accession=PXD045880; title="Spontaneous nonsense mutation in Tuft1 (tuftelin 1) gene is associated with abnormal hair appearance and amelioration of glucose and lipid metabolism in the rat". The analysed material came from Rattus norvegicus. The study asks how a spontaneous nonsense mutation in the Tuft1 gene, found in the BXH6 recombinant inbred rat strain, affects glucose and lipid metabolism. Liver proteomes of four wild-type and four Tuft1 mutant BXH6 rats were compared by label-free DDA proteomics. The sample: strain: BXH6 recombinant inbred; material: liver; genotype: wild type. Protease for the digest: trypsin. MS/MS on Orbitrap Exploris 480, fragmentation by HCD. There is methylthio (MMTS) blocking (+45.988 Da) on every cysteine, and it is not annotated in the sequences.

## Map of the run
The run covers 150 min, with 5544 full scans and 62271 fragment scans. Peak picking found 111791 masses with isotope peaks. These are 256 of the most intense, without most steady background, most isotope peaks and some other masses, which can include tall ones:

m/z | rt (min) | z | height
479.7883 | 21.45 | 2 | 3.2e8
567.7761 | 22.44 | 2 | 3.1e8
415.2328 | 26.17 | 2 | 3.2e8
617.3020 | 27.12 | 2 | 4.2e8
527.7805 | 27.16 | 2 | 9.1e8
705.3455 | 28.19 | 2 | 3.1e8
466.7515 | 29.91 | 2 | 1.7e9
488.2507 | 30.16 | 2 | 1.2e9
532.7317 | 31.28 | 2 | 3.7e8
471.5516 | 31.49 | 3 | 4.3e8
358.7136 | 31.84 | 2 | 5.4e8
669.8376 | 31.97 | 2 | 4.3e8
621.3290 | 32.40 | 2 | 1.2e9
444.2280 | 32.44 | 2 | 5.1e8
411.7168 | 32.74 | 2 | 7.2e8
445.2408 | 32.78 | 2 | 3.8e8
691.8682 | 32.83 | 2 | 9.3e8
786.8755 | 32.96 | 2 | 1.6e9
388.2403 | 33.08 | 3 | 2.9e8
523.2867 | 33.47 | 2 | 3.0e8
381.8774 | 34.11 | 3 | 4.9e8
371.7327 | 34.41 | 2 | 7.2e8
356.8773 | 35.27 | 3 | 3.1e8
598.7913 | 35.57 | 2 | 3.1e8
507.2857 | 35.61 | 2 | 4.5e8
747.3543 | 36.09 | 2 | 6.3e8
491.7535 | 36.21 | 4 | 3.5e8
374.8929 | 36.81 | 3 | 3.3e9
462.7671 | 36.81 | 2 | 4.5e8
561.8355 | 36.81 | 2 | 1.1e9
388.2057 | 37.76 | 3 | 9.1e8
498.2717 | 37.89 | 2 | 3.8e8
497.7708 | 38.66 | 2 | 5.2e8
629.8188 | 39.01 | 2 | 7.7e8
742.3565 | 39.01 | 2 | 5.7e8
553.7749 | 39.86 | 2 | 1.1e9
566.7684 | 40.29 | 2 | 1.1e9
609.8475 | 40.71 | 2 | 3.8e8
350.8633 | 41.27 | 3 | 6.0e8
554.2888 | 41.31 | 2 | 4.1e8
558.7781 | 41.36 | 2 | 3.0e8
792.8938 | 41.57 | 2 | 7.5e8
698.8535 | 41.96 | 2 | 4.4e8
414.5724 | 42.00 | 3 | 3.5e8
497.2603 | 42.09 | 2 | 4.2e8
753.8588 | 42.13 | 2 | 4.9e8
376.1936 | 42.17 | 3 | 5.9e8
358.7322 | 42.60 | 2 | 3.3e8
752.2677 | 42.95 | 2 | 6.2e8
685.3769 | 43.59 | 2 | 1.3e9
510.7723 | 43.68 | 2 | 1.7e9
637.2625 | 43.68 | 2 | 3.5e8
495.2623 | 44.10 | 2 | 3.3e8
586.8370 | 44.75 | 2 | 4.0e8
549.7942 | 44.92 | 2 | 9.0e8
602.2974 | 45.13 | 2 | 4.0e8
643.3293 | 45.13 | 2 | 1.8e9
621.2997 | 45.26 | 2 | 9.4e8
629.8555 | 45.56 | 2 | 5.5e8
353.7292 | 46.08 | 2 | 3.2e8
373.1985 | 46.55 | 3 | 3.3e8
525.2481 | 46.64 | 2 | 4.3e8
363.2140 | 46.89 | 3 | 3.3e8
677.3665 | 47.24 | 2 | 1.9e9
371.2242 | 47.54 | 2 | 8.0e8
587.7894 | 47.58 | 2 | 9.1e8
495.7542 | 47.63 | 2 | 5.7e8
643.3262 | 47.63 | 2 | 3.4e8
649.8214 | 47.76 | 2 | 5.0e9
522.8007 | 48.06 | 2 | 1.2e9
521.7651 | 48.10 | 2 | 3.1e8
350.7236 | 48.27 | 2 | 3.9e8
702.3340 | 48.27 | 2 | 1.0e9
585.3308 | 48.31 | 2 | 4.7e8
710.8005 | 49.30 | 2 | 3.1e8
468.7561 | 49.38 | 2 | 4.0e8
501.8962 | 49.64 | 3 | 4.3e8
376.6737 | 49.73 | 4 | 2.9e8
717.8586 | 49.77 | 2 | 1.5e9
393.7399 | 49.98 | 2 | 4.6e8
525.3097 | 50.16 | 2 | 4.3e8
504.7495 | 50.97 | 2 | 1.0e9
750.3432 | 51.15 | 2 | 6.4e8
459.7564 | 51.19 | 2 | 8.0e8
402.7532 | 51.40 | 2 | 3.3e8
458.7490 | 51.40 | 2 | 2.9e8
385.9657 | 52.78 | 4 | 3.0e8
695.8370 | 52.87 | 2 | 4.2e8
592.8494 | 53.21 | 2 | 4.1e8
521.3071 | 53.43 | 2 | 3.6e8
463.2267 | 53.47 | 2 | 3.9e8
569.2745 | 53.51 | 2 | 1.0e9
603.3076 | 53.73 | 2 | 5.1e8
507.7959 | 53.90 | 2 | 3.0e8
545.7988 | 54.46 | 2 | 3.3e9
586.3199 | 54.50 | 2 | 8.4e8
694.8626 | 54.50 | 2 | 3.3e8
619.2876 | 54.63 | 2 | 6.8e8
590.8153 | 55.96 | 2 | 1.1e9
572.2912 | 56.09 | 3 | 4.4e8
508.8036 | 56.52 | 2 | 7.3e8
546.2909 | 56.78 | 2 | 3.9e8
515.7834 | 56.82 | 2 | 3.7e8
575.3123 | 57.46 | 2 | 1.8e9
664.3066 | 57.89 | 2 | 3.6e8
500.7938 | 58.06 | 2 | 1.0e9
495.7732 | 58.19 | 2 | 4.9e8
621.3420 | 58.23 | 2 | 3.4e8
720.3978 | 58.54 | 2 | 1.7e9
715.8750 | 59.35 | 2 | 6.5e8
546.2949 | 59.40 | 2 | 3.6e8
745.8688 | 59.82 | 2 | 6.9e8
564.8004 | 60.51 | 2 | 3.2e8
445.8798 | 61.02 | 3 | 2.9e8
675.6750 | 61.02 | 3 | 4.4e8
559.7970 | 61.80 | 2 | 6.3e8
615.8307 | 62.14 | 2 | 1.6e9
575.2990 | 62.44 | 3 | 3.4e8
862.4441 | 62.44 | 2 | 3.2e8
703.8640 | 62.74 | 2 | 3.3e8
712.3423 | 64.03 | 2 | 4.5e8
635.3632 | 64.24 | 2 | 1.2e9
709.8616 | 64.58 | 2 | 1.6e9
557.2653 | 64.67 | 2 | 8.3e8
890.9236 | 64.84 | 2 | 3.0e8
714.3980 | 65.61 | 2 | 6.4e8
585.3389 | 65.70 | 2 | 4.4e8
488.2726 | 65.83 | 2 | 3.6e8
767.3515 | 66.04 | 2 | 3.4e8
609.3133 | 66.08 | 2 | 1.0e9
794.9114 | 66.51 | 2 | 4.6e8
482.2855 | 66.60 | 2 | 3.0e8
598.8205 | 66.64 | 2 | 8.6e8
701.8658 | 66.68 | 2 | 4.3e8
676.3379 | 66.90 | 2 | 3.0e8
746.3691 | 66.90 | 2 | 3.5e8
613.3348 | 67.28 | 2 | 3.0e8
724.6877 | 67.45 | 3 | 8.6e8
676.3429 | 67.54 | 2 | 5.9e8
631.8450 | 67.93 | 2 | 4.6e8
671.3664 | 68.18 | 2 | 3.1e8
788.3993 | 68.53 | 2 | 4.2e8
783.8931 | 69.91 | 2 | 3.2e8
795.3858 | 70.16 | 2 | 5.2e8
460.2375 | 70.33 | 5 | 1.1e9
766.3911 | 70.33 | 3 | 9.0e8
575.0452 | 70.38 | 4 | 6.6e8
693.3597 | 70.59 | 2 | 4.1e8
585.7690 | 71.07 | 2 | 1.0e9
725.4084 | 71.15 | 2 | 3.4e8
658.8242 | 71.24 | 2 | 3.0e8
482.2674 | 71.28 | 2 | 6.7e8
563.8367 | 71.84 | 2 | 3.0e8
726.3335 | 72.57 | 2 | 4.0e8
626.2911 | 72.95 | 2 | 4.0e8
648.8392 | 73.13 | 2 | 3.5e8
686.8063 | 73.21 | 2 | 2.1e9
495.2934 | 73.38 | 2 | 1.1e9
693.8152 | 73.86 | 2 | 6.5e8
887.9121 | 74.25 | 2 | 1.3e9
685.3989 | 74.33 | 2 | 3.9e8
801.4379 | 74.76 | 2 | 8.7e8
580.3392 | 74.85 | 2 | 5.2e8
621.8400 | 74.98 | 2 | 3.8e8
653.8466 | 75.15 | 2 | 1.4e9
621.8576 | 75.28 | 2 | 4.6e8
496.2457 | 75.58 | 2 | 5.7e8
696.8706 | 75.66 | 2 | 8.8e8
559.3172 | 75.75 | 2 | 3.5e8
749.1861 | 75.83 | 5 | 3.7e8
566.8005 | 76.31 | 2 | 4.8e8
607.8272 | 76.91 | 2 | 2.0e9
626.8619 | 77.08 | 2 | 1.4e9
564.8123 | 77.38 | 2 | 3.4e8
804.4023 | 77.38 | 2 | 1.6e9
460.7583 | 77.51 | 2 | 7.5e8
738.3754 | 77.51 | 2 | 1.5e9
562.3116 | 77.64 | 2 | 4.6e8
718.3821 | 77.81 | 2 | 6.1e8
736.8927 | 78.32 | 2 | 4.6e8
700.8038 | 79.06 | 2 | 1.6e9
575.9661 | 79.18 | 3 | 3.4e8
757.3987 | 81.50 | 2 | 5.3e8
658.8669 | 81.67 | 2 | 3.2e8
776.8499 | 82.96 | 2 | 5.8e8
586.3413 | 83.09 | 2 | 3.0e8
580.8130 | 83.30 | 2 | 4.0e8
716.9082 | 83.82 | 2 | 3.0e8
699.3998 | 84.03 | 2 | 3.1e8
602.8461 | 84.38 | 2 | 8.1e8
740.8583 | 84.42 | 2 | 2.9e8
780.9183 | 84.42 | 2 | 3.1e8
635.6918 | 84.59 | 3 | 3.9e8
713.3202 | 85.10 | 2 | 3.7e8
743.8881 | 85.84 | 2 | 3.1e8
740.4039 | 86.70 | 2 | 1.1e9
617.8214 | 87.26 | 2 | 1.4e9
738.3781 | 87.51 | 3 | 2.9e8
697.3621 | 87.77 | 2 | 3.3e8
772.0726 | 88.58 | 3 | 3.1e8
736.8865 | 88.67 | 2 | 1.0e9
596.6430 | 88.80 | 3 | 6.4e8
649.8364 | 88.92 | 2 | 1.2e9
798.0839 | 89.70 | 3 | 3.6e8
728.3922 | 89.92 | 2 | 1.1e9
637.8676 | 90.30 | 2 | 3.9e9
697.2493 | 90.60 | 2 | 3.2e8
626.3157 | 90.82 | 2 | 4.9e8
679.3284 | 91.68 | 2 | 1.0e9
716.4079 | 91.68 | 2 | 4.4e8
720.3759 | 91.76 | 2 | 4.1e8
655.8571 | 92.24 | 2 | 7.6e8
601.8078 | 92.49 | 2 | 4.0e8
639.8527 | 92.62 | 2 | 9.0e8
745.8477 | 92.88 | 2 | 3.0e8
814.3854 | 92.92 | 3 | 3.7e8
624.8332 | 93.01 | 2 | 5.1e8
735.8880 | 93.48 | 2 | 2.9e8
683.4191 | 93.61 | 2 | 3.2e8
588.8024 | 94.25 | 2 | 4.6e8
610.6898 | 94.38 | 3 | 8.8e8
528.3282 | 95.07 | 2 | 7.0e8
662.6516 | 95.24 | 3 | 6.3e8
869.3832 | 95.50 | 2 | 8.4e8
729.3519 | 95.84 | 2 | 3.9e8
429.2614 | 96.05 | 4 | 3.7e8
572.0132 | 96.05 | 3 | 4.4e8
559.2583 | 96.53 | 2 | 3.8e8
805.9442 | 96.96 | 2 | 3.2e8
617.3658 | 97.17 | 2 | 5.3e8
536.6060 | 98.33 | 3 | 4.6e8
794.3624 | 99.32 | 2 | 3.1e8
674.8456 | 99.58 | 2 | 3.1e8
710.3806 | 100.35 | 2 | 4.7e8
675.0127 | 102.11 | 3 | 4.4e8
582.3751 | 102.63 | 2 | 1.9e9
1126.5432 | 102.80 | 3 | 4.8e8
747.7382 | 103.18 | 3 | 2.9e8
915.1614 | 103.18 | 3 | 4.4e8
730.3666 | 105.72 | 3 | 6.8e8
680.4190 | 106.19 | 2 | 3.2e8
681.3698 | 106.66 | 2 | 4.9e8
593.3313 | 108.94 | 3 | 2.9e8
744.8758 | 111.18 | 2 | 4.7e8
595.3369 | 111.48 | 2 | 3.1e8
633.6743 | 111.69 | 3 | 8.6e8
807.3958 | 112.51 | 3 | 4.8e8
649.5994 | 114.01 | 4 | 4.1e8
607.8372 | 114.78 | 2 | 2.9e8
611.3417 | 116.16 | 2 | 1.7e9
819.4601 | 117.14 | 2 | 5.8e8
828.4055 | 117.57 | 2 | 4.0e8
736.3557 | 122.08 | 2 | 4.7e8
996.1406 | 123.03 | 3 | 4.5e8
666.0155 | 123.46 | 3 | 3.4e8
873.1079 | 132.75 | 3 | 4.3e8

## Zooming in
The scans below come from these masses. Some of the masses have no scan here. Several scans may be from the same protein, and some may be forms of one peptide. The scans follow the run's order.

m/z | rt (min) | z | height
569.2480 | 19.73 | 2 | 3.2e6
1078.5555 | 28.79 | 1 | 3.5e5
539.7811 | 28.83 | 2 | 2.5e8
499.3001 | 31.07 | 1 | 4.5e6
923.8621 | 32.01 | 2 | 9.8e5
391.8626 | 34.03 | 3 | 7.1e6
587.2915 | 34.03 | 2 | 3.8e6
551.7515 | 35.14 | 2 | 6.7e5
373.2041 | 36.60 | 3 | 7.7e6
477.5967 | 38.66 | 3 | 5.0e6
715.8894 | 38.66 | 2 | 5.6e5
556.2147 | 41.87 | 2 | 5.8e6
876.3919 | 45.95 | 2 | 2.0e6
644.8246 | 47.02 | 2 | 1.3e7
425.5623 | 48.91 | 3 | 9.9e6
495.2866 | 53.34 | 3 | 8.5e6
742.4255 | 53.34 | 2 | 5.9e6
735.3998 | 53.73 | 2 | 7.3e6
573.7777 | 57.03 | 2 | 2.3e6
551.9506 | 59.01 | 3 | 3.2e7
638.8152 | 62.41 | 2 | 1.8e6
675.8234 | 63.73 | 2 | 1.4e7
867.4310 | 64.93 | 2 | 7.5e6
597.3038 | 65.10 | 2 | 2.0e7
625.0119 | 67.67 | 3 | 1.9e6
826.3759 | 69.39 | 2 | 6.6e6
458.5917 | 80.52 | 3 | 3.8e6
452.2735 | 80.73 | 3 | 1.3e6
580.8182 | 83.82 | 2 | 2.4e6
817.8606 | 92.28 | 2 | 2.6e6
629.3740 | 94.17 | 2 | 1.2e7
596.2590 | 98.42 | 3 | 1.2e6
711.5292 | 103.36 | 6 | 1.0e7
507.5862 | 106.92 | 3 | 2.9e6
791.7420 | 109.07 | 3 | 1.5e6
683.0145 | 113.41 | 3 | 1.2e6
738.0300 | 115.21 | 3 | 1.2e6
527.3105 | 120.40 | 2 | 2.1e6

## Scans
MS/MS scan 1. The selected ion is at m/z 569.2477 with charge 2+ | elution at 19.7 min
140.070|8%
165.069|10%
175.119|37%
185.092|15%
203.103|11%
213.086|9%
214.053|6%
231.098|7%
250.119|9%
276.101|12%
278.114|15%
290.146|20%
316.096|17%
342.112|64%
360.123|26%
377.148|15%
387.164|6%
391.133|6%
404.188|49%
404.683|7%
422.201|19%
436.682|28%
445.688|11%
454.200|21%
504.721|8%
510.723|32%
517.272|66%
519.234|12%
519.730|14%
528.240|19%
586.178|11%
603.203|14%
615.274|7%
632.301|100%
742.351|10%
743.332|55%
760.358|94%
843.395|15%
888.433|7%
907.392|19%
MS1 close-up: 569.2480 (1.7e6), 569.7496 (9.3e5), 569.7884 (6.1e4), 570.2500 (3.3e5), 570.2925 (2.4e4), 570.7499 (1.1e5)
Best hit: ETM(ox)QDLNDR, probability 0.99
Fragment matches: 175.119: y1, 290.146: y2, 404.188: y3, 517.272: y4, 632.301: y5, 760.358: y6, 907.392: y7, 454.200: y7++, 504.721: y8++, 231.098: b2, 387.164: y3-NH3, 615.274: y5-NH3, 742.351: y6-H2O, 743.332: y6-NH3, 843.395: y7-CH4SO, 422.201: y7-CH4SO++, 445.688: y7-NH3++, 213.086: b2-H2O, 360.123: b3-H2O, 603.203: b5-H2O, 203.103: a2, 276.101: internal M(ox)Q, 377.148: internal TM(ox)Q

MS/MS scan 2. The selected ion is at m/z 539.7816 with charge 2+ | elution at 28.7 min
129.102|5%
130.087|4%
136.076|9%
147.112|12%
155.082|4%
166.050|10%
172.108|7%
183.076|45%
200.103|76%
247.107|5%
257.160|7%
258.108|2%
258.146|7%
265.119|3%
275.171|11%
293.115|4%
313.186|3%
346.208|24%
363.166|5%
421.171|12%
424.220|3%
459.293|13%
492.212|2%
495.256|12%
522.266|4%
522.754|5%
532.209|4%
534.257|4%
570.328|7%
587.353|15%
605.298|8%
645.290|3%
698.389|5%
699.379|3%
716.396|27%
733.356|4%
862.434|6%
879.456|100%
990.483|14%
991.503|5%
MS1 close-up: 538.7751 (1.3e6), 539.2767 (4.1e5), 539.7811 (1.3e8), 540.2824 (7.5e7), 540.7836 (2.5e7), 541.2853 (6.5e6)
Best hit: AQYEQLAQK, probability 0.99
Fragment matches: 147.112: y1, 275.171: y2, 346.208: y3, 459.293: y4, 587.353: y5, 716.396: y6, 879.456: y7, 200.103: b2, 363.166: b3, 492.212: b4, 733.356: b6, 129.102: y1-H2O, 130.087: y1-NH3, 257.160: y2-H2O, 258.146: y2-NH3, 570.328: y5-NH3, 698.389: y6-H2O, 862.434: y7-NH3, 990.483: y8-NH3, 495.256: y8-H2O++, 183.076: b2-NH3, 172.108: a2, 258.108: internal EQ, 265.119: internal YE-CO, 293.115: internal YE, 313.186: internal QLA, 421.171: internal QYE, 534.257: internal YEQL, 136.076: imm Y

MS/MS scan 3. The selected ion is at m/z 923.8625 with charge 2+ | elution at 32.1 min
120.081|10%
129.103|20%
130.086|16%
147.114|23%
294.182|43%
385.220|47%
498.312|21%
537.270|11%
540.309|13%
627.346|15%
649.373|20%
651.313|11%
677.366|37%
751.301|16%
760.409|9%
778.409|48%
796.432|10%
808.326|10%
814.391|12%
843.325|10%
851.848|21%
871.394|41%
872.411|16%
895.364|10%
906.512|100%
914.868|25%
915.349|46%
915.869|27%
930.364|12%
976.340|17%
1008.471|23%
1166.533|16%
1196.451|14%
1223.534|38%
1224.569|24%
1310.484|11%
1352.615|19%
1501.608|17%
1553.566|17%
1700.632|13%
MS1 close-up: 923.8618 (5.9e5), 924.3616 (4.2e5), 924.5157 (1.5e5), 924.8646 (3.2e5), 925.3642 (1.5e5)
Best hit: GSSNCEGGTHGYNNEFK, probability 0.99
Fragment matches: 147.114: y1, 294.182: y2, 537.270: y4, 651.313: y5, 814.391: y6, 871.394: y7, 1008.471: y8, 1166.533: y10, 1223.534: y11, 1352.615: y12, 1501.608: y13, 751.301: y13++, 808.326: y14++, 851.848: y15++, 895.364: y16++, 976.340: b10, 1310.484: b13, 1553.566: b15, 1700.632: b16, 129.103: y1-H2O, 130.086: y1-NH3, 843.325: y15-NH3++, 914.868: p-H2O++, 915.349: p-NH3++, 120.081: imm F

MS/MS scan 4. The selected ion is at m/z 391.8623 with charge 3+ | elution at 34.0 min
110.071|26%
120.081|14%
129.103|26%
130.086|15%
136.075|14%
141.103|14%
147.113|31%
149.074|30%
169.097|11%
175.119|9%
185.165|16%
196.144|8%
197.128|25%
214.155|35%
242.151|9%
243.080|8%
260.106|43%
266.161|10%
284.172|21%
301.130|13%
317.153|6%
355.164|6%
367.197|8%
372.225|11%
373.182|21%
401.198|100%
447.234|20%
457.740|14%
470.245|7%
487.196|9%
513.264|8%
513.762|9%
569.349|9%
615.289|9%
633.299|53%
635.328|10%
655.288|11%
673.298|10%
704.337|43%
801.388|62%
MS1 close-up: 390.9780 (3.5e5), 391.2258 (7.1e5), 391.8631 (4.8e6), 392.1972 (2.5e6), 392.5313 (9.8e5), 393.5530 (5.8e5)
Best hit: MQLPAGEYHK, probability 0.99
Fragment matches: 147.113: y1, 284.172: y2, 447.234: y3, 633.299: y5, 317.153: y5++, 704.337: y6, 801.388: y7, 401.198: y7++, 457.740: y8++, 260.106: b2, 470.245: b4, 129.103: y1-H2O, 130.086: y1-NH3, 266.161: y2-H2O, 615.289: y5-H2O, 243.080: b2-NH3, 141.103: internal PA-CO, 169.097: internal PA, 214.155: internal QL-CO, 242.151: internal QL, 301.130: internal YH, 355.164: internal PAGE, 487.196: internal GEYH, 655.288: internal PAGEYH, 110.071: imm H, 136.075: imm Y

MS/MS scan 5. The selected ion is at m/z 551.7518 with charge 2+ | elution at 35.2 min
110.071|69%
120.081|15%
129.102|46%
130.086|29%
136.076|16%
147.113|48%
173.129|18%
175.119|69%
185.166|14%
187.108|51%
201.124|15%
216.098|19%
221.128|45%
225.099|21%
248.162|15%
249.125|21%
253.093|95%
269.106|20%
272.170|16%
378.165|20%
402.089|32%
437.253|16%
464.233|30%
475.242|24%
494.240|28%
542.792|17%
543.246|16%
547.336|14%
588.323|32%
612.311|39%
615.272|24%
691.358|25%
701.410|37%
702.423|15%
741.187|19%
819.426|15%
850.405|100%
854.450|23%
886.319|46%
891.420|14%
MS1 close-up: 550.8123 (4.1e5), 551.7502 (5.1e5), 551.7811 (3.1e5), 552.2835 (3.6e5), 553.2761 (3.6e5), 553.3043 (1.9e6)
Best hit: DHCLLYHR, probability 0.99
Fragment matches: 175.119: y1, 475.242: y3, 588.323: y4, 701.410: y5, 850.405: y6, 494.240: y7++, 253.093: b2, 402.089: b3, 225.099: a2, 110.071: imm H, 136.076: imm Y

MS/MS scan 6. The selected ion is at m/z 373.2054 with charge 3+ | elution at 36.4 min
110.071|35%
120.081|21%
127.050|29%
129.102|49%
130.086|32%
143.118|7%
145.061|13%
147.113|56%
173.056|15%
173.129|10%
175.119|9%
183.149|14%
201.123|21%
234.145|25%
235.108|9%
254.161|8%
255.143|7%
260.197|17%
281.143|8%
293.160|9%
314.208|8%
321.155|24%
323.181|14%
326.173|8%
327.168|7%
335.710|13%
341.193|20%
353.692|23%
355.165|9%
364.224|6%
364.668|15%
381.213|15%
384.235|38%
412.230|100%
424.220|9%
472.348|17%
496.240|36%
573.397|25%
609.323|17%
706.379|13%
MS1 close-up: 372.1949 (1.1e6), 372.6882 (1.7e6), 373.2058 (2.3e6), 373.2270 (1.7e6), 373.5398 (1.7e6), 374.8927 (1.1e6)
Best hit: RPSAPIDFSK, probability 0.99
Fragment matches: 147.113: y1, 234.145: y2, 381.213: y3, 496.240: y4, 609.323: y5, 706.379: y6, 353.692: y6++, 254.161: b2, 341.193: b3, 412.230: b4, 255.143: b5++, 129.102: y1-H2O, 130.086: y1-NH3, 323.181: b3-H2O, 384.235: a4, 235.108: internal FS, 326.173: internal PID, 120.081: imm F

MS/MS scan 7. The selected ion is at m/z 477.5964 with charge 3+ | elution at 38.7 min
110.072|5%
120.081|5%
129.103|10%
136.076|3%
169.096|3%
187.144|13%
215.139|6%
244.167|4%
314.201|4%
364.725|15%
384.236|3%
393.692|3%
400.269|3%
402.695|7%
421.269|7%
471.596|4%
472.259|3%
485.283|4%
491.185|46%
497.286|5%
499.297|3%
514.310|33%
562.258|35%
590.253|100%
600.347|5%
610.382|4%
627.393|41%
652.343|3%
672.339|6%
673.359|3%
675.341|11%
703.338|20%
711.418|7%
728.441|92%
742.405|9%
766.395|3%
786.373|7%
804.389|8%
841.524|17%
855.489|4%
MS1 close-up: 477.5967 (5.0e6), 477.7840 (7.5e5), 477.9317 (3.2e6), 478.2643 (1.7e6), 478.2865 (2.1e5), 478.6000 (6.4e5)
Best hit: RGCAGVITLNRPK, probability 0.99
Fragment matches: 244.167: y2, 400.269: y3, 514.310: y4, 627.393: y5, 314.201: y5++, 728.441: y6, 364.725: y6++, 841.524: y7, 421.269: y7++, 491.185: b5, 590.253: b6, 703.338: b7, 804.389: b8, 402.695: b8++, 129.103: y1-H2O, 497.286: y4-NH3, 711.418: y6-NH3, 786.373: b8-H2O, 393.692: b8-H2O++, 562.258: a6, 675.341: a7, 471.596: p-H2O+++, 187.144: internal IT-CO, 215.139: internal IT, 384.236: internal LNR, 485.283: internal TLNR

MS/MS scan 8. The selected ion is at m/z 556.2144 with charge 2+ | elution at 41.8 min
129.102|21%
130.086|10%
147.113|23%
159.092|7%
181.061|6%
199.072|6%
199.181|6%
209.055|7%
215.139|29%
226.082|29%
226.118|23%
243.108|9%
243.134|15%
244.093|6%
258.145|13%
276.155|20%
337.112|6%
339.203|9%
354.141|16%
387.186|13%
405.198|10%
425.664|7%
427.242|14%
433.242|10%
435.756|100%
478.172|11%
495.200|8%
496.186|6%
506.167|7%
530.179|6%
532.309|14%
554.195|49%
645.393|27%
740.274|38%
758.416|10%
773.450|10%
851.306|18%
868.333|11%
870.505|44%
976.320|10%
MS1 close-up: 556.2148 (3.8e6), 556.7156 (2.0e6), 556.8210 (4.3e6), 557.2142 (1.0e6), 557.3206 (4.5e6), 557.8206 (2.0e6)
Best hit: ENQWCEEK, probability 0.99
Fragment matches: 147.113: y1, 276.155: y2, 405.198: y3, 554.195: y4, 740.274: y5, 868.333: y6, 244.093: b2, 129.102: y1-H2O, 130.086: y1-NH3, 258.145: y2-H2O, 387.186: y3-H2O, 851.306: y6-NH3, 425.664: y6-H2O++, 226.082: b2-H2O, 354.141: b3-H2O, 159.092: imm W

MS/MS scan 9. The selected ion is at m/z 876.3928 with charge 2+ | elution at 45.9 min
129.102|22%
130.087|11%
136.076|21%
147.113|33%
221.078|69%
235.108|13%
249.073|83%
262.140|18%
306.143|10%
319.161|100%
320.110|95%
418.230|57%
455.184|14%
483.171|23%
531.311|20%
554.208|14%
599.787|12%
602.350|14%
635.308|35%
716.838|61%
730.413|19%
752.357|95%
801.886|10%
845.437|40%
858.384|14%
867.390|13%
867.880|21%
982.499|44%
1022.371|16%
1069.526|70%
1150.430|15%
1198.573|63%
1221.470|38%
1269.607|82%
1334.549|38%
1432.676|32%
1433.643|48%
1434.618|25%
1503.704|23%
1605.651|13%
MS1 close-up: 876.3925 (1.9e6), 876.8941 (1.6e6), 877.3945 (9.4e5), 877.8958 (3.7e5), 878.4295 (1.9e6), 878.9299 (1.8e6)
Best hit: CVAYAESHDQALVGDK, probability 0.99
Fragment matches: 147.113: y1, 262.140: y2, 319.161: y3, 418.230: y4, 531.311: y5, 602.350: y6, 730.413: y7, 845.437: y8, 982.499: y9, 1069.526: y10, 1198.573: y11, 599.787: y11++, 1269.607: y12, 635.308: y12++, 1432.676: y13, 716.838: y13++, 1503.704: y14, 752.357: y14++, 801.886: y15++, 249.073: b2, 320.110: b3, 483.171: b4, 554.208: b5, 1022.371: b9, 1150.430: b10, 1221.470: b11, 1334.549: b12, 129.102: y1-H2O, 130.087: y1-NH3, 221.078: a2, 867.390: p-H2O++, 867.880: p-NH3++, 235.108: internal AY, 306.143: internal AYA, 136.076: imm Y

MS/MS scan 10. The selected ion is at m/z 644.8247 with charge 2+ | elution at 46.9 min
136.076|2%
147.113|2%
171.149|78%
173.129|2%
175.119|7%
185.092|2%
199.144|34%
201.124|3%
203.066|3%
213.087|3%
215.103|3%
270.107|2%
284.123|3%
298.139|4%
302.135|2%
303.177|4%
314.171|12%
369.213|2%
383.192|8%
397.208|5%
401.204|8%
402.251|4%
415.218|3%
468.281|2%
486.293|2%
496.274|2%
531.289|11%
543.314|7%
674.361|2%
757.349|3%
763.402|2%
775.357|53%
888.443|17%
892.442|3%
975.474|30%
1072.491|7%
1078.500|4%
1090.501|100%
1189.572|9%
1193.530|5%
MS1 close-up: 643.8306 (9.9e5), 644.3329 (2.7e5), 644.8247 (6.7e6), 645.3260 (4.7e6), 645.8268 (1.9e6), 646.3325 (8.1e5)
Best hit: VVDSIEDEVQR, probability 0.99
Fragment matches: 175.119: y1, 303.177: y2, 531.289: y4, 775.357: y6, 888.443: y7, 975.474: y8, 1090.501: y9, 1189.572: y10, 199.144: b2, 314.171: b3, 401.204: b4, 757.349: y6-H2O, 1072.491: y9-H2O, 383.192: b4-H2O, 496.274: b5-H2O, 171.149: a2, 173.129: internal SI-CO, 201.124: internal SI, 203.066: internal DS, 215.103: internal VD, 284.123: internal VDS-H2O, 302.135: internal VDS, 415.218: internal VDSI

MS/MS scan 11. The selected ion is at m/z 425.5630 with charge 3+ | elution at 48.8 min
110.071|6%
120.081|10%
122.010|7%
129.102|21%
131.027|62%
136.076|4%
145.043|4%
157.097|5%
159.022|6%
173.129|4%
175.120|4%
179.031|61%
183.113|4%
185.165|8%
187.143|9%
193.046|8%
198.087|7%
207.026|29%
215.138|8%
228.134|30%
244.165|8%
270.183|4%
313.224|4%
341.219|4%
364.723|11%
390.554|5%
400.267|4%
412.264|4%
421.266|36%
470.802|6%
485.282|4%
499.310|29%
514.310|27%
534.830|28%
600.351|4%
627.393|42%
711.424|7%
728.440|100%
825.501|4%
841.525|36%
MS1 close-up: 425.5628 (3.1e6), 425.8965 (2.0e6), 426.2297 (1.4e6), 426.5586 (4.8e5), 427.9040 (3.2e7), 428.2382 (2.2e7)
Against scan 7, this peptide measures about 156.10 Da lighter. Shared peaks include that scan's y2, y3, y4, y5, y6, y6++, y7 and y7++.
Best hit: GCAGVITLNRPK, probability 0.99
Fragment matches: 244.165: y2, 400.267: y3, 514.310: y4, 627.393: y5, 728.440: y6, 364.723: y6++, 841.525: y7, 421.266: y7++, 470.802: y8++, 499.310: y9++, 534.830: y10++, 207.026: b2, 129.102: y1-H2O, 412.264: y7-H2O++, 179.031: a2, 157.097: internal GV, 187.143: internal IT-CO, 215.138: internal IT, 228.134: internal LN, 270.183: internal GVI, 341.219: internal AGVI, 485.282: internal TLNR

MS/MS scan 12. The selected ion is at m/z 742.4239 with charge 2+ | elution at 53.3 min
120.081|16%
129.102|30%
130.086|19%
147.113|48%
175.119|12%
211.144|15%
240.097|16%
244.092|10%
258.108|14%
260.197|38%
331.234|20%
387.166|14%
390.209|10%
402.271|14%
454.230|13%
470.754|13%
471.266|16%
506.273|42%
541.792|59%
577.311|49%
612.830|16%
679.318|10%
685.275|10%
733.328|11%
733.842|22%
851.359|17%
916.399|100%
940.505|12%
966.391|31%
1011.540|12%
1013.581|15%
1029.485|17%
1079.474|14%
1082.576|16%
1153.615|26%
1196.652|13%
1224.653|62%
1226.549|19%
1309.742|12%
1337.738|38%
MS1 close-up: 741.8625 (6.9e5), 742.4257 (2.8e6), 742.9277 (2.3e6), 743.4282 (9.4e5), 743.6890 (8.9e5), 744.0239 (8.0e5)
Best hit: SINRPMLQAAAALK, probability 0.99
Fragment matches: 147.113: y1, 260.197: y2, 331.234: y3, 402.271: y4, 1013.581: y10, 471.266: b4, 940.505: b8, 470.754: b8++, 1011.540: b9, 506.273: b9++, 1082.576: b10, 541.792: b10++, 1153.615: b11, 577.311: b11++, 1224.653: b12, 612.830: b12++, 1337.738: b13, 129.102: y1-H2O, 130.086: y1-NH3, 1196.652: a12, 1309.742: a13

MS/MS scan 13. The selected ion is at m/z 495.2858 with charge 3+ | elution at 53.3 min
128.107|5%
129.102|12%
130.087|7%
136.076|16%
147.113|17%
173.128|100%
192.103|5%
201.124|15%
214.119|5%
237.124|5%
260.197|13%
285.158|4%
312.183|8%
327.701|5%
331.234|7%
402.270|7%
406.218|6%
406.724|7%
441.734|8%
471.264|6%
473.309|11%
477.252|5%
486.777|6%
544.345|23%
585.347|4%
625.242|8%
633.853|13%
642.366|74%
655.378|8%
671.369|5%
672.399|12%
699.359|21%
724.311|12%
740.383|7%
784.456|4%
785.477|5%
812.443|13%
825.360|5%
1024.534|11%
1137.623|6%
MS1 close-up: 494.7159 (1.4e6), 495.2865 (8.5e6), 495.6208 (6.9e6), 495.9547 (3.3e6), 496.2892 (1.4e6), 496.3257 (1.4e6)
Same neutral mass as scan 12, in a different charge state and at about the same time. The peaks in common include that scan's b4, y1, y2, y3 and y4.
Best hit: SINRPMLQAAAALK, probability 0.99
Fragment matches: 147.113: y1, 260.197: y2, 331.234: y3, 402.270: y4, 473.309: y5, 544.345: y6, 672.399: y7, 785.477: y8, 585.347: y11++, 642.366: y12++, 201.124: b2, 471.264: b4, 699.359: b6, 812.443: b7, 406.724: b7++, 129.102: y1-H2O, 130.087: y1-NH3, 655.378: y7-NH3, 633.853: y12-NH3++, 173.128: a2, 671.369: a6, 214.119: internal AAA

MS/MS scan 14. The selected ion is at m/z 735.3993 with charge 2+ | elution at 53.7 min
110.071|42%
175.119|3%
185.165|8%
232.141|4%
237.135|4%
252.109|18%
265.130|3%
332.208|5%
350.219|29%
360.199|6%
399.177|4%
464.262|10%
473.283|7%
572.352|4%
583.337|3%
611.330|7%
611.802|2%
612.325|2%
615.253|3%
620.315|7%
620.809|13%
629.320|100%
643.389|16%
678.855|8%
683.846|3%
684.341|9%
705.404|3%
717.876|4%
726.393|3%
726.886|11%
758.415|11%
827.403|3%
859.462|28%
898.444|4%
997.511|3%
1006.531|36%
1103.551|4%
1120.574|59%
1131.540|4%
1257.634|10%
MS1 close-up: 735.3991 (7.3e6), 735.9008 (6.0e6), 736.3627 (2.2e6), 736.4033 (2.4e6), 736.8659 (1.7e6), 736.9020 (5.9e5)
Best hit: LVHNFTDAVIQGR, probability 0.99
Fragment matches: 175.119: y1, 232.141: y2, 360.199: y3, 473.283: y4, 572.352: y5, 643.389: y6, 758.415: y7, 859.462: y8, 1006.531: y9, 1120.574: y10, 1257.634: y11, 629.320: y11++, 678.855: y12++, 350.219: b3, 464.262: b4, 611.330: b5, 827.403: b7, 898.444: b8, 997.511: b9, 1103.551: y10-NH3, 620.315: y11-H2O++, 620.809: y11-NH3++, 332.208: b3-H2O, 185.165: a2, 583.337: a5, 726.393: p-H2O++, 726.886: p-NH3++, 237.135: internal VH, 252.109: internal HN, 399.177: internal HNF, 110.071: imm H

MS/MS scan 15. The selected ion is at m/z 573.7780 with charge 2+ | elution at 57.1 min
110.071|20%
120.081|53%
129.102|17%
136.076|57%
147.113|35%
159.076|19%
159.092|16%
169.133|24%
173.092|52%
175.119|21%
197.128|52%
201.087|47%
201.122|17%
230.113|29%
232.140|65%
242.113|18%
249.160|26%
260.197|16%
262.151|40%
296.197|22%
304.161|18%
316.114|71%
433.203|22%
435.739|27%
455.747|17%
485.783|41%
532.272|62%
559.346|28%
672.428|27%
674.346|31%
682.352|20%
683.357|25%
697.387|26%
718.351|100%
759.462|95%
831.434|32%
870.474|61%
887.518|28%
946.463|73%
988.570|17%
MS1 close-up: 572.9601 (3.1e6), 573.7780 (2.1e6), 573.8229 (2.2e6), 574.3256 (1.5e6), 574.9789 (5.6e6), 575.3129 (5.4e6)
Best hit: AEDLWVEER, probability 0.99
Fragment matches: 175.119: y1, 304.161: y2, 433.203: y3, 532.272: y4, 718.351: y5, 831.434: y6, 946.463: y7, 201.087: b2, 316.114: b3, 173.092: a2, 159.092: imm W
Probably mixed in: ASTQSLAEVLK [z=2] - 147.113: y1, 159.076: b2, 260.197: y2, 559.346: y5, 672.428: y6, 759.462: y7, 887.518: y8, 988.570: y9

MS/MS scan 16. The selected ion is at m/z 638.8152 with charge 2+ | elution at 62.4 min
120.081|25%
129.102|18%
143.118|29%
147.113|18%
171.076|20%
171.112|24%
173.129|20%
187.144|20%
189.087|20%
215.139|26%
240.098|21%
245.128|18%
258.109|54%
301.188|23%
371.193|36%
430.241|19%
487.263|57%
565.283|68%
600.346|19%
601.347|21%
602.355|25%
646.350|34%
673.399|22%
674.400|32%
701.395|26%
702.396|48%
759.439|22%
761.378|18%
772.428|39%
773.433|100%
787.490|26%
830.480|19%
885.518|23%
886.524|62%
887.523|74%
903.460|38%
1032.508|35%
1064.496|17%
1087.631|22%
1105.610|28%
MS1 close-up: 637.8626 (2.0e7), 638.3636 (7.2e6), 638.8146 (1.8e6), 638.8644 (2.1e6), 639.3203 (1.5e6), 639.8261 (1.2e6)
Best hit: FPEGPTEQLMK, probability 0.90
Fragment matches: 147.113: y1, 903.460: y8, 1032.508: y9, 565.283: y10++, 245.128: b2, 129.102: y1-H2O, 120.081: imm F

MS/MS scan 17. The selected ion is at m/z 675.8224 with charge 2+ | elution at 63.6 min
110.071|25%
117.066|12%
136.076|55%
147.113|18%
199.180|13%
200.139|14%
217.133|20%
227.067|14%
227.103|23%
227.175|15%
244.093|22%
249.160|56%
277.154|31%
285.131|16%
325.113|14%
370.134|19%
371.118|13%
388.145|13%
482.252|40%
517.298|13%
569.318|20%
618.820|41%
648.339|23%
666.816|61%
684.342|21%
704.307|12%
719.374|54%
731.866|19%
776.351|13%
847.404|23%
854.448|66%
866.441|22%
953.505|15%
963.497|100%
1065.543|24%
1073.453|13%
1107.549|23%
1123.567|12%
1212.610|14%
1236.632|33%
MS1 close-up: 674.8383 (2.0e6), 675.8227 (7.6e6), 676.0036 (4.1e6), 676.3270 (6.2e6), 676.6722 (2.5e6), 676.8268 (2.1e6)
Best hit: QDGSPFAMEQIK, probability 0.99
Fragment matches: 147.113: y1, 517.298: y4, 648.339: y5, 719.374: y6, 866.441: y7, 963.497: y8, 482.252: y8++, 1107.549: y10, 244.093: b2, 388.145: b4, 227.067: b2-NH3, 370.134: b4-H2O, 371.118: b4-NH3, 666.816: p-H2O++, 704.307: internal PFAMEQ

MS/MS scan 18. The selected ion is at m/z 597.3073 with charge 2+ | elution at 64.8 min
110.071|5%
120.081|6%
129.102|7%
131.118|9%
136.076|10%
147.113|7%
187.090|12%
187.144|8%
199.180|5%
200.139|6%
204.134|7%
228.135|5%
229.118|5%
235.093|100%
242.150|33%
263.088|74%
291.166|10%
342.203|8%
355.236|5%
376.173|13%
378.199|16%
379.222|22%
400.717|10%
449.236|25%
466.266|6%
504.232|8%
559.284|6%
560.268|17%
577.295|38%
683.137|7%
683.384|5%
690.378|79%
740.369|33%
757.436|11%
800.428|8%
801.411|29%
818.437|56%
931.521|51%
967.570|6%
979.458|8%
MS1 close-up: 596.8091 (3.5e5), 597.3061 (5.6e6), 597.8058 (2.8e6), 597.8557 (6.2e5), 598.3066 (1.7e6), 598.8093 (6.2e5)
Best hit: CLLQIQASSGK, probability 0.99
Fragment matches: 147.113: y1, 204.134: y2, 291.166: y3, 378.199: y4, 449.236: y5, 577.295: y6, 690.378: y7, 818.437: y8, 931.521: y9, 466.266: y9++, 263.088: b2, 376.173: b3, 504.232: b4, 129.102: y1-H2O, 559.284: y6-H2O, 560.268: y6-NH3, 800.428: y8-H2O, 801.411: y8-NH3, 400.717: y8-H2O++, 235.093: a2, 242.150: internal LQ, 355.236: internal LLQ

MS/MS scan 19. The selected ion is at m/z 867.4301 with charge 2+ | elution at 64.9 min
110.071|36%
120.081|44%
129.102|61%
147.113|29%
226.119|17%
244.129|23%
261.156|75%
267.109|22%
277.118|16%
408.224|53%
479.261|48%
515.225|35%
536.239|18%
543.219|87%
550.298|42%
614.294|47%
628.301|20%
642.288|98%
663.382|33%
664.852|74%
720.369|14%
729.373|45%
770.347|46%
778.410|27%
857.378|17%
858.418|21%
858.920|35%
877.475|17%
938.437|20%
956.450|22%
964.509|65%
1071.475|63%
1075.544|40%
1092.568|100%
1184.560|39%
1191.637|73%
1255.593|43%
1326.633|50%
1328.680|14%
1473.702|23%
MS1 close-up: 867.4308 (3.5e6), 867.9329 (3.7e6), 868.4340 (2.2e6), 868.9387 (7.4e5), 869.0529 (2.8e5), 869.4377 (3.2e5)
Best hit: FEEHVQSVDIAAFNK, probability 0.99
Fragment matches: 147.113: y1, 261.156: y2, 408.224: y3, 479.261: y4, 550.298: y5, 663.382: y6, 778.410: y7, 877.475: y8, 964.509: y9, 1092.568: y10, 1191.637: y11, 664.852: y12++, 729.373: y13++, 277.118: b2, 543.219: b4, 642.288: b5, 770.347: b6, 857.378: b7, 956.450: b8, 1071.475: b9, 536.239: b9++, 1184.560: b10, 1255.593: b11, 628.301: b11++, 1326.633: b12, 1473.702: b13, 129.102: y1-H2O, 244.129: y2-NH3, 1075.544: y10-NH3, 720.369: y13-H2O++, 938.437: b8-H2O, 515.225: a4, 614.294: a5, 858.418: p-H2O++, 858.920: p-NH3++, 267.109: internal EH, 110.071: imm H, 120.081: imm F

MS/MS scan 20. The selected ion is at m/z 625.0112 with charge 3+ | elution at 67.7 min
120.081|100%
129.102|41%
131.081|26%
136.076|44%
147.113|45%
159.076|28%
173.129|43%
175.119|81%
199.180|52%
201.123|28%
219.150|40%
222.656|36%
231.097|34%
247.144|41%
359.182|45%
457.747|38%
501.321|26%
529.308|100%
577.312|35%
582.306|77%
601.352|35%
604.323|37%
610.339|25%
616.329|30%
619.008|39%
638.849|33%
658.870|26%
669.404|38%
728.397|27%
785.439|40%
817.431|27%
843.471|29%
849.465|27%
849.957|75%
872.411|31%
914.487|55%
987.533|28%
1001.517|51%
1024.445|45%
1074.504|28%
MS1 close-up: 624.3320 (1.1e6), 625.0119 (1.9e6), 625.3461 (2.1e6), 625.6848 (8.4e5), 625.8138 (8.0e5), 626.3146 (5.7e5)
Best hit: SAEIRDAETTLLELRR, probability 0.90
Fragment matches: 175.119: y1, 222.656: y3++, 601.352: y10++, 658.870: y11++, 529.308: y13+++, 159.076: b2, 872.411: b8, 1074.504: b10, 849.957: b15++, 669.404: y5-NH3, 728.397: y12-NH3++, 849.465: y14-NH3++, 131.081: a2, 619.008: p-H2O+++

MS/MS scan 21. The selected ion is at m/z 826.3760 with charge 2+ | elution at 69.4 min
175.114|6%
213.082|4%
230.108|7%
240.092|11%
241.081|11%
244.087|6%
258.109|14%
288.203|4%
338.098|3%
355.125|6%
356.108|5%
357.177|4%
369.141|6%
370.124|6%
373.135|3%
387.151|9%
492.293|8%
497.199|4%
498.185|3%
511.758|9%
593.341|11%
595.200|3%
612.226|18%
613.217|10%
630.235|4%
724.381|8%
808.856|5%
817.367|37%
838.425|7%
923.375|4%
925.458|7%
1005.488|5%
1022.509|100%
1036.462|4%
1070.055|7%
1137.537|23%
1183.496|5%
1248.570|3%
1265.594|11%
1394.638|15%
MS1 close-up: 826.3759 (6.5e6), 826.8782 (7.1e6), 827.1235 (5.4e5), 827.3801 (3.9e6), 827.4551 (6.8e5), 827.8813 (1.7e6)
Best hit: QEEQDPSNMTGFLR, probability 0.99
Fragment matches: 288.203: y2, 492.293: y4, 593.341: y5, 724.381: y6, 838.425: y7, 925.458: y8, 1022.509: y9, 511.758: y9++, 1137.537: y10, 1265.594: y11, 1394.638: y12, 258.109: b2, 387.151: b3, 630.235: b5, 1005.488: y9-NH3, 1248.570: y11-NH3, 241.081: b2-NH3, 369.141: b3-H2O, 370.124: b3-NH3, 497.199: b4-H2O, 498.185: b4-NH3, 612.226: b5-H2O, 817.367: p-H2O++, 355.125: internal EQD-H2O, 373.135: internal EQD

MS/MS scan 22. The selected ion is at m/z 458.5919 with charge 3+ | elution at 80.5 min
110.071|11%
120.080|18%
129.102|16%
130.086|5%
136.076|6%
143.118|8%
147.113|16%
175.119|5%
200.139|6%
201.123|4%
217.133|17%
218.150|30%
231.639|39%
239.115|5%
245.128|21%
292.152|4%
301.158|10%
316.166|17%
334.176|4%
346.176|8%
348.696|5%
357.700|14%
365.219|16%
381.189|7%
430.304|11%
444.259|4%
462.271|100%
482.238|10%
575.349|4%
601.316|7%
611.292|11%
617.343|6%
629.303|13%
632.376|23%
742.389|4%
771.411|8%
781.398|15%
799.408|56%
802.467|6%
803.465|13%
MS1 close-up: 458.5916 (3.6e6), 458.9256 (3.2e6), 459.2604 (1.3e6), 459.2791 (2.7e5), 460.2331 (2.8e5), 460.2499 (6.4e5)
Best hit: SGVHTFLGIPFAK, probability 0.99
Fragment matches: 147.113: y1, 218.150: y2, 365.219: y3, 462.271: y4, 231.639: y4++, 575.349: y5, 632.376: y6, 381.189: b4, 482.238: b5, 629.303: b6, 742.389: b7, 799.408: b8, 129.102: y1-H2O, 130.086: y1-NH3, 200.139: y2-H2O, 201.123: y2-NH3, 444.259: y4-H2O, 611.292: b6-H2O, 781.398: b8-H2O, 771.411: a8, 217.133: internal PF-CO, 239.115: internal HT, 245.128: internal PF, 316.166: internal PFA, 110.071: imm H, 120.080: imm F

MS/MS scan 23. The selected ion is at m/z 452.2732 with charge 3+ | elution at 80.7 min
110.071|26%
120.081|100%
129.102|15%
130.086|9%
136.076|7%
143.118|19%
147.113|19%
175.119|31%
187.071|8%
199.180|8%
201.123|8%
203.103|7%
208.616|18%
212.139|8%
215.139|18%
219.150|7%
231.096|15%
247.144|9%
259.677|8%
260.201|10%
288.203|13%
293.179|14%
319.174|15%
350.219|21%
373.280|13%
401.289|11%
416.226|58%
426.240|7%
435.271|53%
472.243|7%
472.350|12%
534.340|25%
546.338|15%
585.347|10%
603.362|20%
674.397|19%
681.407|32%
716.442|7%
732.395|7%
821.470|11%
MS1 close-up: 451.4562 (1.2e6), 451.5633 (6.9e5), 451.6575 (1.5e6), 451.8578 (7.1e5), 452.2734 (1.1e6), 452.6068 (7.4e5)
Best hit: LVHPVQFVFLR, probability 0.99
Fragment matches: 175.119: y1, 288.203: y2, 435.271: y3, 534.340: y4, 681.407: y5, 350.219: b3, 546.338: b5, 674.397: b6, 821.470: b7, 219.150: internal FV-CO, 247.144: internal FV, 110.071: imm H, 120.081: imm F

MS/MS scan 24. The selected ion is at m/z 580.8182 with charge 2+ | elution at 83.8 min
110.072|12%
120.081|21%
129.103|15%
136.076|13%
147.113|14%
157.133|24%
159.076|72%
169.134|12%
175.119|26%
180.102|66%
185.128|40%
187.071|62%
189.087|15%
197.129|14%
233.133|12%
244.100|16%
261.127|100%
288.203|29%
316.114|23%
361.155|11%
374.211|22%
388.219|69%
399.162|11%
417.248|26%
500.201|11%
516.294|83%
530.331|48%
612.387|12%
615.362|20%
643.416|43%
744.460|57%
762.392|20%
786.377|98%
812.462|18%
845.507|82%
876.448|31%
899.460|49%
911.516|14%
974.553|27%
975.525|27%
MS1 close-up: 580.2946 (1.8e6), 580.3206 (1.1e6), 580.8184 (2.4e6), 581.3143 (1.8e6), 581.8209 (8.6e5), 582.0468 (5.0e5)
Best hit: DAETTLLELR, probability 0.90
Fragment matches: 175.119: y1, 288.203: y2, 417.248: y3, 530.331: y4, 643.416: y5, 744.460: y6, 845.507: y7, 974.553: y8, 187.071: b2, 316.114: b3, 500.201: b5-H2O, 159.076: a2

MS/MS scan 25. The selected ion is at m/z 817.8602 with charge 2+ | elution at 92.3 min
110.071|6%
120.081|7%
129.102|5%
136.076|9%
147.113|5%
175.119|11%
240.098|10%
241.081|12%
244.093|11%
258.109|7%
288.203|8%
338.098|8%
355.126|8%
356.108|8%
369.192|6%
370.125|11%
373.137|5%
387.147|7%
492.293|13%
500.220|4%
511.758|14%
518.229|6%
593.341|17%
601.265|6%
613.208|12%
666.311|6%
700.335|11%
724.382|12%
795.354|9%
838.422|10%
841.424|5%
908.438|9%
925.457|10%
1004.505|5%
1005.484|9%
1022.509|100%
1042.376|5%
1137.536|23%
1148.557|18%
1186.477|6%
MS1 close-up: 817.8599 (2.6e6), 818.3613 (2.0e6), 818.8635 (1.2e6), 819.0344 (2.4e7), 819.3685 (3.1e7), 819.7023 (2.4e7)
Compared with scan 21, this peptide measures about 17.03 Da lighter. Recurring here: scan 21's y4, y5, y6, y7, y8, y9, y9++ and y10. Moved by the same mass: that scan's b2 to 241.081, b3 to 370.125, b5 to 613.208.
Best hit: (pyro)-QEEQDPSNMTGFLR, probability 0.99
Fragment matches: 175.119: y1, 288.203: y2, 492.293: y4, 593.341: y5, 724.382: y6, 838.422: y7, 925.457: y8, 1022.509: y9, 511.758: y9++, 1137.536: y10, 241.081: b2, 370.125: b3, 613.208: b5, 1042.376: b9, 908.438: y8-NH3, 1004.505: y9-H2O, 1005.484: y9-NH3, 240.098: internal EQ-H2O, 244.093: internal QD, 258.109: internal EQ, 355.126: internal EQD-H2O, 373.137: internal EQD, 120.081: imm F

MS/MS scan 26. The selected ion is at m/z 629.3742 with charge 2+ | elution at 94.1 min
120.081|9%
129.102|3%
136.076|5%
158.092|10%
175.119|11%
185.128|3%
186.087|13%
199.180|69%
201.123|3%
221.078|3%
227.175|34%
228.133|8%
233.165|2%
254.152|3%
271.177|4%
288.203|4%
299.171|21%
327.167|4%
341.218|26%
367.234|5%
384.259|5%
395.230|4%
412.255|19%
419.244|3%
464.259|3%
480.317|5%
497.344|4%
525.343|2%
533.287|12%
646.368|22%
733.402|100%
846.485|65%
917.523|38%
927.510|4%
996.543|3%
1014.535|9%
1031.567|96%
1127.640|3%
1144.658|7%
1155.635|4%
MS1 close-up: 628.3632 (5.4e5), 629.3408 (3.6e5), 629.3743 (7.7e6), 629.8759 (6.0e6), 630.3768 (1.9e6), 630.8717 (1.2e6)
Best hit: LLNALSLNMIR, probability 0.99
Fragment matches: 175.119: y1, 288.203: y2, 419.244: y3, 533.287: y4, 646.368: y5, 733.402: y6, 846.485: y7, 917.523: y8, 1031.567: y9, 1144.658: y10, 227.175: b2, 341.218: b3, 412.255: b4, 525.343: b5, 158.092: y1-NH3, 271.177: y2-NH3, 1014.535: y9-NH3, 395.230: b4-NH3, 199.180: a2, 384.259: a4, 497.344: a5, 185.128: internal AL, 186.087: internal NA, 201.123: internal LS, 228.133: internal LN, 299.171: internal LNA

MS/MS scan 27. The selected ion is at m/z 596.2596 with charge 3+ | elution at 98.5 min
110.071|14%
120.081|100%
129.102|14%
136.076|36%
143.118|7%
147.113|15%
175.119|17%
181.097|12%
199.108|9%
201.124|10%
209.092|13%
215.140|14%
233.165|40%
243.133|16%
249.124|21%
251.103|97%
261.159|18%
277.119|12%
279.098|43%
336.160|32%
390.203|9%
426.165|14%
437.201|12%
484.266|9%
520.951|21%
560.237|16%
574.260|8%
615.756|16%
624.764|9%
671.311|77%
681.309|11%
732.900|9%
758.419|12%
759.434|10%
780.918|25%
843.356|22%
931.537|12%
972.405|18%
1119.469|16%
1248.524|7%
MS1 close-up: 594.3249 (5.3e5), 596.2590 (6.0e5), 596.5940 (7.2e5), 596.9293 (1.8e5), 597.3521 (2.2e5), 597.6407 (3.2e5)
Best hit: DYFLEFEGDPHCLR, probability 0.99
Fragment matches: 175.119: y1, 437.201: y3, 574.260: y4, 671.311: y5, 336.160: y5++, 843.356: y7, 972.405: y8, 1119.469: y9, 560.237: y9++, 1248.524: y10, 624.764: y10++, 681.309: y11++, 279.098: b2, 426.165: b3, 615.756: y10-H2O++, 251.103: a2, 215.140: internal LE-CO, 233.165: internal FL-CO, 243.133: internal LE, 249.124: internal EF-CO, 261.159: internal FL, 277.119: internal EF, 390.203: internal FLE, 110.071: imm H, 120.081: imm F, 136.076: imm Y

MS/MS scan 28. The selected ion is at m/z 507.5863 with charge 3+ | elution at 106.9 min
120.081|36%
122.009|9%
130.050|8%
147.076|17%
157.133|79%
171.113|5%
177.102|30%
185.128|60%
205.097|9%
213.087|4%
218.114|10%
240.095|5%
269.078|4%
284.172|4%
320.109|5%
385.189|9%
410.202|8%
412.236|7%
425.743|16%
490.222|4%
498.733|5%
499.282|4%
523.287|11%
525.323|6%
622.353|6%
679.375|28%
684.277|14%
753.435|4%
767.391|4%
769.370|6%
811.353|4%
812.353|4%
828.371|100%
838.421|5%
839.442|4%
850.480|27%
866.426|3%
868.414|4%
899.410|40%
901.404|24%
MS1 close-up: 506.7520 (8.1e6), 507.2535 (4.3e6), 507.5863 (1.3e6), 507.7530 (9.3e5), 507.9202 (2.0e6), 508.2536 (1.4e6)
Best hit: GFLGCFPDIIGAHK, probability 0.99
Fragment matches: 284.172: y2, 412.236: y4, 525.323: y5, 753.435: y7, 850.480: y8, 425.743: y8++, 499.282: y9++, 205.097: b2, 177.102: a2, 320.109: internal LGC, 120.081: imm F

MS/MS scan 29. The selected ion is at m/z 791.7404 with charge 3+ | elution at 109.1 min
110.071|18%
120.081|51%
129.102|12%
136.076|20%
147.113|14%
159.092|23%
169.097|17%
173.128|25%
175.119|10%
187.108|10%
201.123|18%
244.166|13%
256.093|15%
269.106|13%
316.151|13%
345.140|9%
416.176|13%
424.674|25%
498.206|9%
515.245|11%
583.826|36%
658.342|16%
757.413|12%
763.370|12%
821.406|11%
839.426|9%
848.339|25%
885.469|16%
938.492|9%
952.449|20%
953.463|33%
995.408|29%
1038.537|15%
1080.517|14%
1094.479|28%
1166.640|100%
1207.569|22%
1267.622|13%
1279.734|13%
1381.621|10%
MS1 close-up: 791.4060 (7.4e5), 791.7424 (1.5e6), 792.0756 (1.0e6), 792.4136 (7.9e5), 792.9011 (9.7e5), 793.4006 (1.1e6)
Best hit: HMLGDFM(ox)FVIPALQVAHFQR, probability 0.90
Fragment matches: 175.119: y1, 658.342: y5, 757.413: y6, 885.469: y7, 1166.640: y10, 583.826: y10++, 1279.734: y11, 269.106: b2, 848.339: b7, 424.674: b7++, 995.408: b8, 498.206: b8++, 1094.479: b9, 1207.569: b10, 169.097: internal PA, 110.071: imm H, 120.081: imm F
Probably mixed in: SLDWQMDMDLLSK [z=2] - 147.113: y1, 201.123: b2, 316.151: b3, 821.406: y7, 952.449: y8, 1381.621: y11

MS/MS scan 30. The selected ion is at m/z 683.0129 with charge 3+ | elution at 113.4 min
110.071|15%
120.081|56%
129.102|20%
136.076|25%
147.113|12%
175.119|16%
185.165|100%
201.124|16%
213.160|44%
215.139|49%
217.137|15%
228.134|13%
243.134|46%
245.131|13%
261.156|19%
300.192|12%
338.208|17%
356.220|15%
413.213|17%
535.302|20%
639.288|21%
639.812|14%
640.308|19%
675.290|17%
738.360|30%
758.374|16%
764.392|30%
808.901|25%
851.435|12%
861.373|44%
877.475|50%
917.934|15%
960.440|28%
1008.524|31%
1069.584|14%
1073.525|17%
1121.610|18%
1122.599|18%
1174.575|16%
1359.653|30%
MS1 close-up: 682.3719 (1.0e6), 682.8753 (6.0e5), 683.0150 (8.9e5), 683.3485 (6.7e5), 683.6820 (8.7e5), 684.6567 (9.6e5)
Best hit: VLSMTGVGQTLVWCLHKE, probability 0.99
Fragment matches: 413.213: y3, 675.290: y5, 861.373: y6, 960.440: y7, 1073.525: y8, 1174.575: y9, 1359.653: y11, 758.374: y13++, 808.901: y14++, 917.934: y16++, 213.160: b2, 300.192: b3, 185.165: a2, 201.124: internal LS, 215.139: internal TL, 110.071: imm H

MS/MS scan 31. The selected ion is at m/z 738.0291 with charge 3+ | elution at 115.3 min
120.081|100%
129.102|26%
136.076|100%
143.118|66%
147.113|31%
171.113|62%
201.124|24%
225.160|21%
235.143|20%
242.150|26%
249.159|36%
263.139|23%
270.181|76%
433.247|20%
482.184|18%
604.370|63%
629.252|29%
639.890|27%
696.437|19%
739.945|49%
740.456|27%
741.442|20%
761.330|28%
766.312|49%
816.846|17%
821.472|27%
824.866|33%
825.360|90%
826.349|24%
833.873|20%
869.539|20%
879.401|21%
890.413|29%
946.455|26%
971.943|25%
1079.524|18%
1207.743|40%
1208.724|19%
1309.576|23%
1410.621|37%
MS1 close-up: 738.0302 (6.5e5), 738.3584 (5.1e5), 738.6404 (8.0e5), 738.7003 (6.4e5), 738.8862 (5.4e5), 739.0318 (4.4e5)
Best hit: GLVYIQQTDDSLIHFCWK, probability 0.99
Fragment matches: 147.113: y1, 482.184: y3, 629.252: y4, 766.312: y5, 879.401: y6, 1079.524: y8, 1309.576: y10, 1410.621: y11, 833.873: y13++, 890.413: y14++, 971.943: y15++, 171.113: b2, 270.181: b3, 433.247: b4, 129.102: y1-H2O, 761.330: y12-NH3++, 824.866: y13-H2O++, 825.360: y13-NH3++, 143.118: a2, 201.124: internal SL, 235.143: internal VY-CO, 242.150: internal IQ, 263.139: internal VY, 120.081: imm F, 136.076: imm Y

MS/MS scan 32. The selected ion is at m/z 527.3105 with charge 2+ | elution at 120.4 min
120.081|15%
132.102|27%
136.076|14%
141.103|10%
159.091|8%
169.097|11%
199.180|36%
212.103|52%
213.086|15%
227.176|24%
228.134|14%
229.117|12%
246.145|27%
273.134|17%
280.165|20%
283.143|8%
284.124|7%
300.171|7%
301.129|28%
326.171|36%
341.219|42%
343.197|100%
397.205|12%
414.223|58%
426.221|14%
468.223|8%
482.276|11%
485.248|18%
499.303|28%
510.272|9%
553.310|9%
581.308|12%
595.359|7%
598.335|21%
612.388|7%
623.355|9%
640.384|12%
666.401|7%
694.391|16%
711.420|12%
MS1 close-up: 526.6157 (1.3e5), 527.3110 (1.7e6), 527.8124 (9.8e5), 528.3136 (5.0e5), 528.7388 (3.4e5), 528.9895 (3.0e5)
Best hit: ILNWIAPNL, probability 0.99
Fragment matches: 132.102: y1, 246.145: y2, 343.197: y3, 227.176: b2, 341.219: b3, 640.384: b5, 711.420: b6, 228.134: y2-H2O, 229.117: y2-NH3, 326.171: y3-NH3, 397.205: y4-NH3, 510.272: b4-NH3, 623.355: b5-NH3, 694.391: b6-NH3, 199.180: a2, 612.388: a5, 141.103: internal AP-CO, 169.097: internal AP, 212.103: internal PN, 273.134: internal NW-CO, 283.143: internal APN, 300.171: internal WI, 301.129: internal NW, 485.248: internal NWIA, 159.091: imm W

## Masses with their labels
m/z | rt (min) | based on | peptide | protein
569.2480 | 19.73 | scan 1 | ETM(ox)QDLNDR | Krt18 (or a close relative)
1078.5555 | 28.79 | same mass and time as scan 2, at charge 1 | AQYEQLAQK | Krt18 (or a close relative)
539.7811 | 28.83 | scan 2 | AQYEQLAQK | Krt18 (or a close relative)
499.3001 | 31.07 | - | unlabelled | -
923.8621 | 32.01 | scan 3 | GSSNCEGGTHGYNNEFK | Enpp3
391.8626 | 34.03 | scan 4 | MQLPAGEYHK | Ggcx
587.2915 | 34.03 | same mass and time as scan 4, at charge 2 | MQLPAGEYHK | Ggcx
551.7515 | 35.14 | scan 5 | DHCLLYHR | Enpp3
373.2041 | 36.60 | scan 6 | RPSAPIDFSK | Mesd
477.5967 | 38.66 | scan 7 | RGCAGVITLNRPK | Hibch
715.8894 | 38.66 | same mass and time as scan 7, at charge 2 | RGCAGVITLNRPK | Hibch
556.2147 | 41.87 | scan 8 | ENQWCEEK | Skp1
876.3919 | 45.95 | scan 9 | CVAYAESHDQALVGDK | Gbe1
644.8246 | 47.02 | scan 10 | VVDSIEDEVQR | Farsa
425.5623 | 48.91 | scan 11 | GCAGVITLNRPK | Hibch
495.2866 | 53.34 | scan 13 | SINRPMLQAAAALK | Ephx2
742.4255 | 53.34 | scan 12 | SINRPMLQAAAALK | Ephx2
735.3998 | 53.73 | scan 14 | LVHNFTDAVIQGR | Cyp4f4
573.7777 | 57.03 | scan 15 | AEDLWVEER | Enpp3
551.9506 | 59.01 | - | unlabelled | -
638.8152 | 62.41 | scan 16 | FPEGPTEQLMK | Ephx2
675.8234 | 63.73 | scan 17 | QDGSPFAMEQIK | Hibch
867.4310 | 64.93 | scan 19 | FEEHVQSVDIAAFNK | Eef1d
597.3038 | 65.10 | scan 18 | CLLQIQASSGK | Slc25a20
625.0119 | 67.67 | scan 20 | SAEIRDAETTLLELRR | Krt18 (or a close relative)
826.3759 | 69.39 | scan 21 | QEEQDPSNMTGFLR | Slco1b2
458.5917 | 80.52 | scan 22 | SGVHTFLGIPFAK | a variant or close relative of Ces2a
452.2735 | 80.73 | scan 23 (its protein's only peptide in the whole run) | LVHPVQFVFLR | Alg11 (rests on one peptide)
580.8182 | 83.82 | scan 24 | DAETTLLELR | Krt18 (or a close relative)
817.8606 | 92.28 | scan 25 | (pyro)-QEEQDPSNMTGFLR | Slco1b2
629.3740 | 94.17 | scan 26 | LLNALSLNMIR | Hibch
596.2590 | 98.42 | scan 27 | DYFLEFEGDPHCLR | Gna13
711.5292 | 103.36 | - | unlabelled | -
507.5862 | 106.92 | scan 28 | GFLGCFPDIIGAHK | Snx9
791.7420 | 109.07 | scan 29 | HMLGDFM(ox)FVIPALQVAHFQR | Ces2a
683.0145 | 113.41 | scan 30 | VLSMTGVGQTLVWCLHKE | Gchfr
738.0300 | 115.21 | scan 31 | GLVYIQQTDDSLIHFCWK | Adrm1
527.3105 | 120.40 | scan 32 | ILNWIAPNL | Slc25a20

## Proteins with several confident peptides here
- Scans 1, 2, 20 and 24: 4 peptides of Keratin, type I cytoskeletal 18 (Krt18, Q5BJY9). These scans cover residues 74-82, 247-255 and 279-294 of its 423 residues.
- Scans 3, 5 and 15: 3 peptides of Ectonucleotide pyrophosphatase/phosphodiesterase family member 3 (Enpp3, P97675). These scans cover residues 474-490, 621-628 and 823-831 of its 875 residues.
- Scans 7, 11, 17 and 26: 4 peptides of 3-hydroxyisobutyryl-CoA hydrolase, mitochondrial (Hibch, Q5XIE6). These scans cover residues 42-65 and 285-296 of its 385 residues.
- Scans 12, 13 and 16: 2 peptides of Bifunctional epoxide hydrolase 2 (Ephx2, P80299). These scans cover residues 45-55 and 100-113 of its 554 residues.
- Scans 18 and 32: 2 peptides of Mitochondrial carnitine/acylcarnitine carrier protein (Slc25a20, P97521). These scans cover residues 136-146 and 293-301 of its 301 residues.
- Scans 22 and 29: 2 peptides of Pyrethroid hydrolase Ces2a (Ces2a, Q8K3R0) or of its close relatives.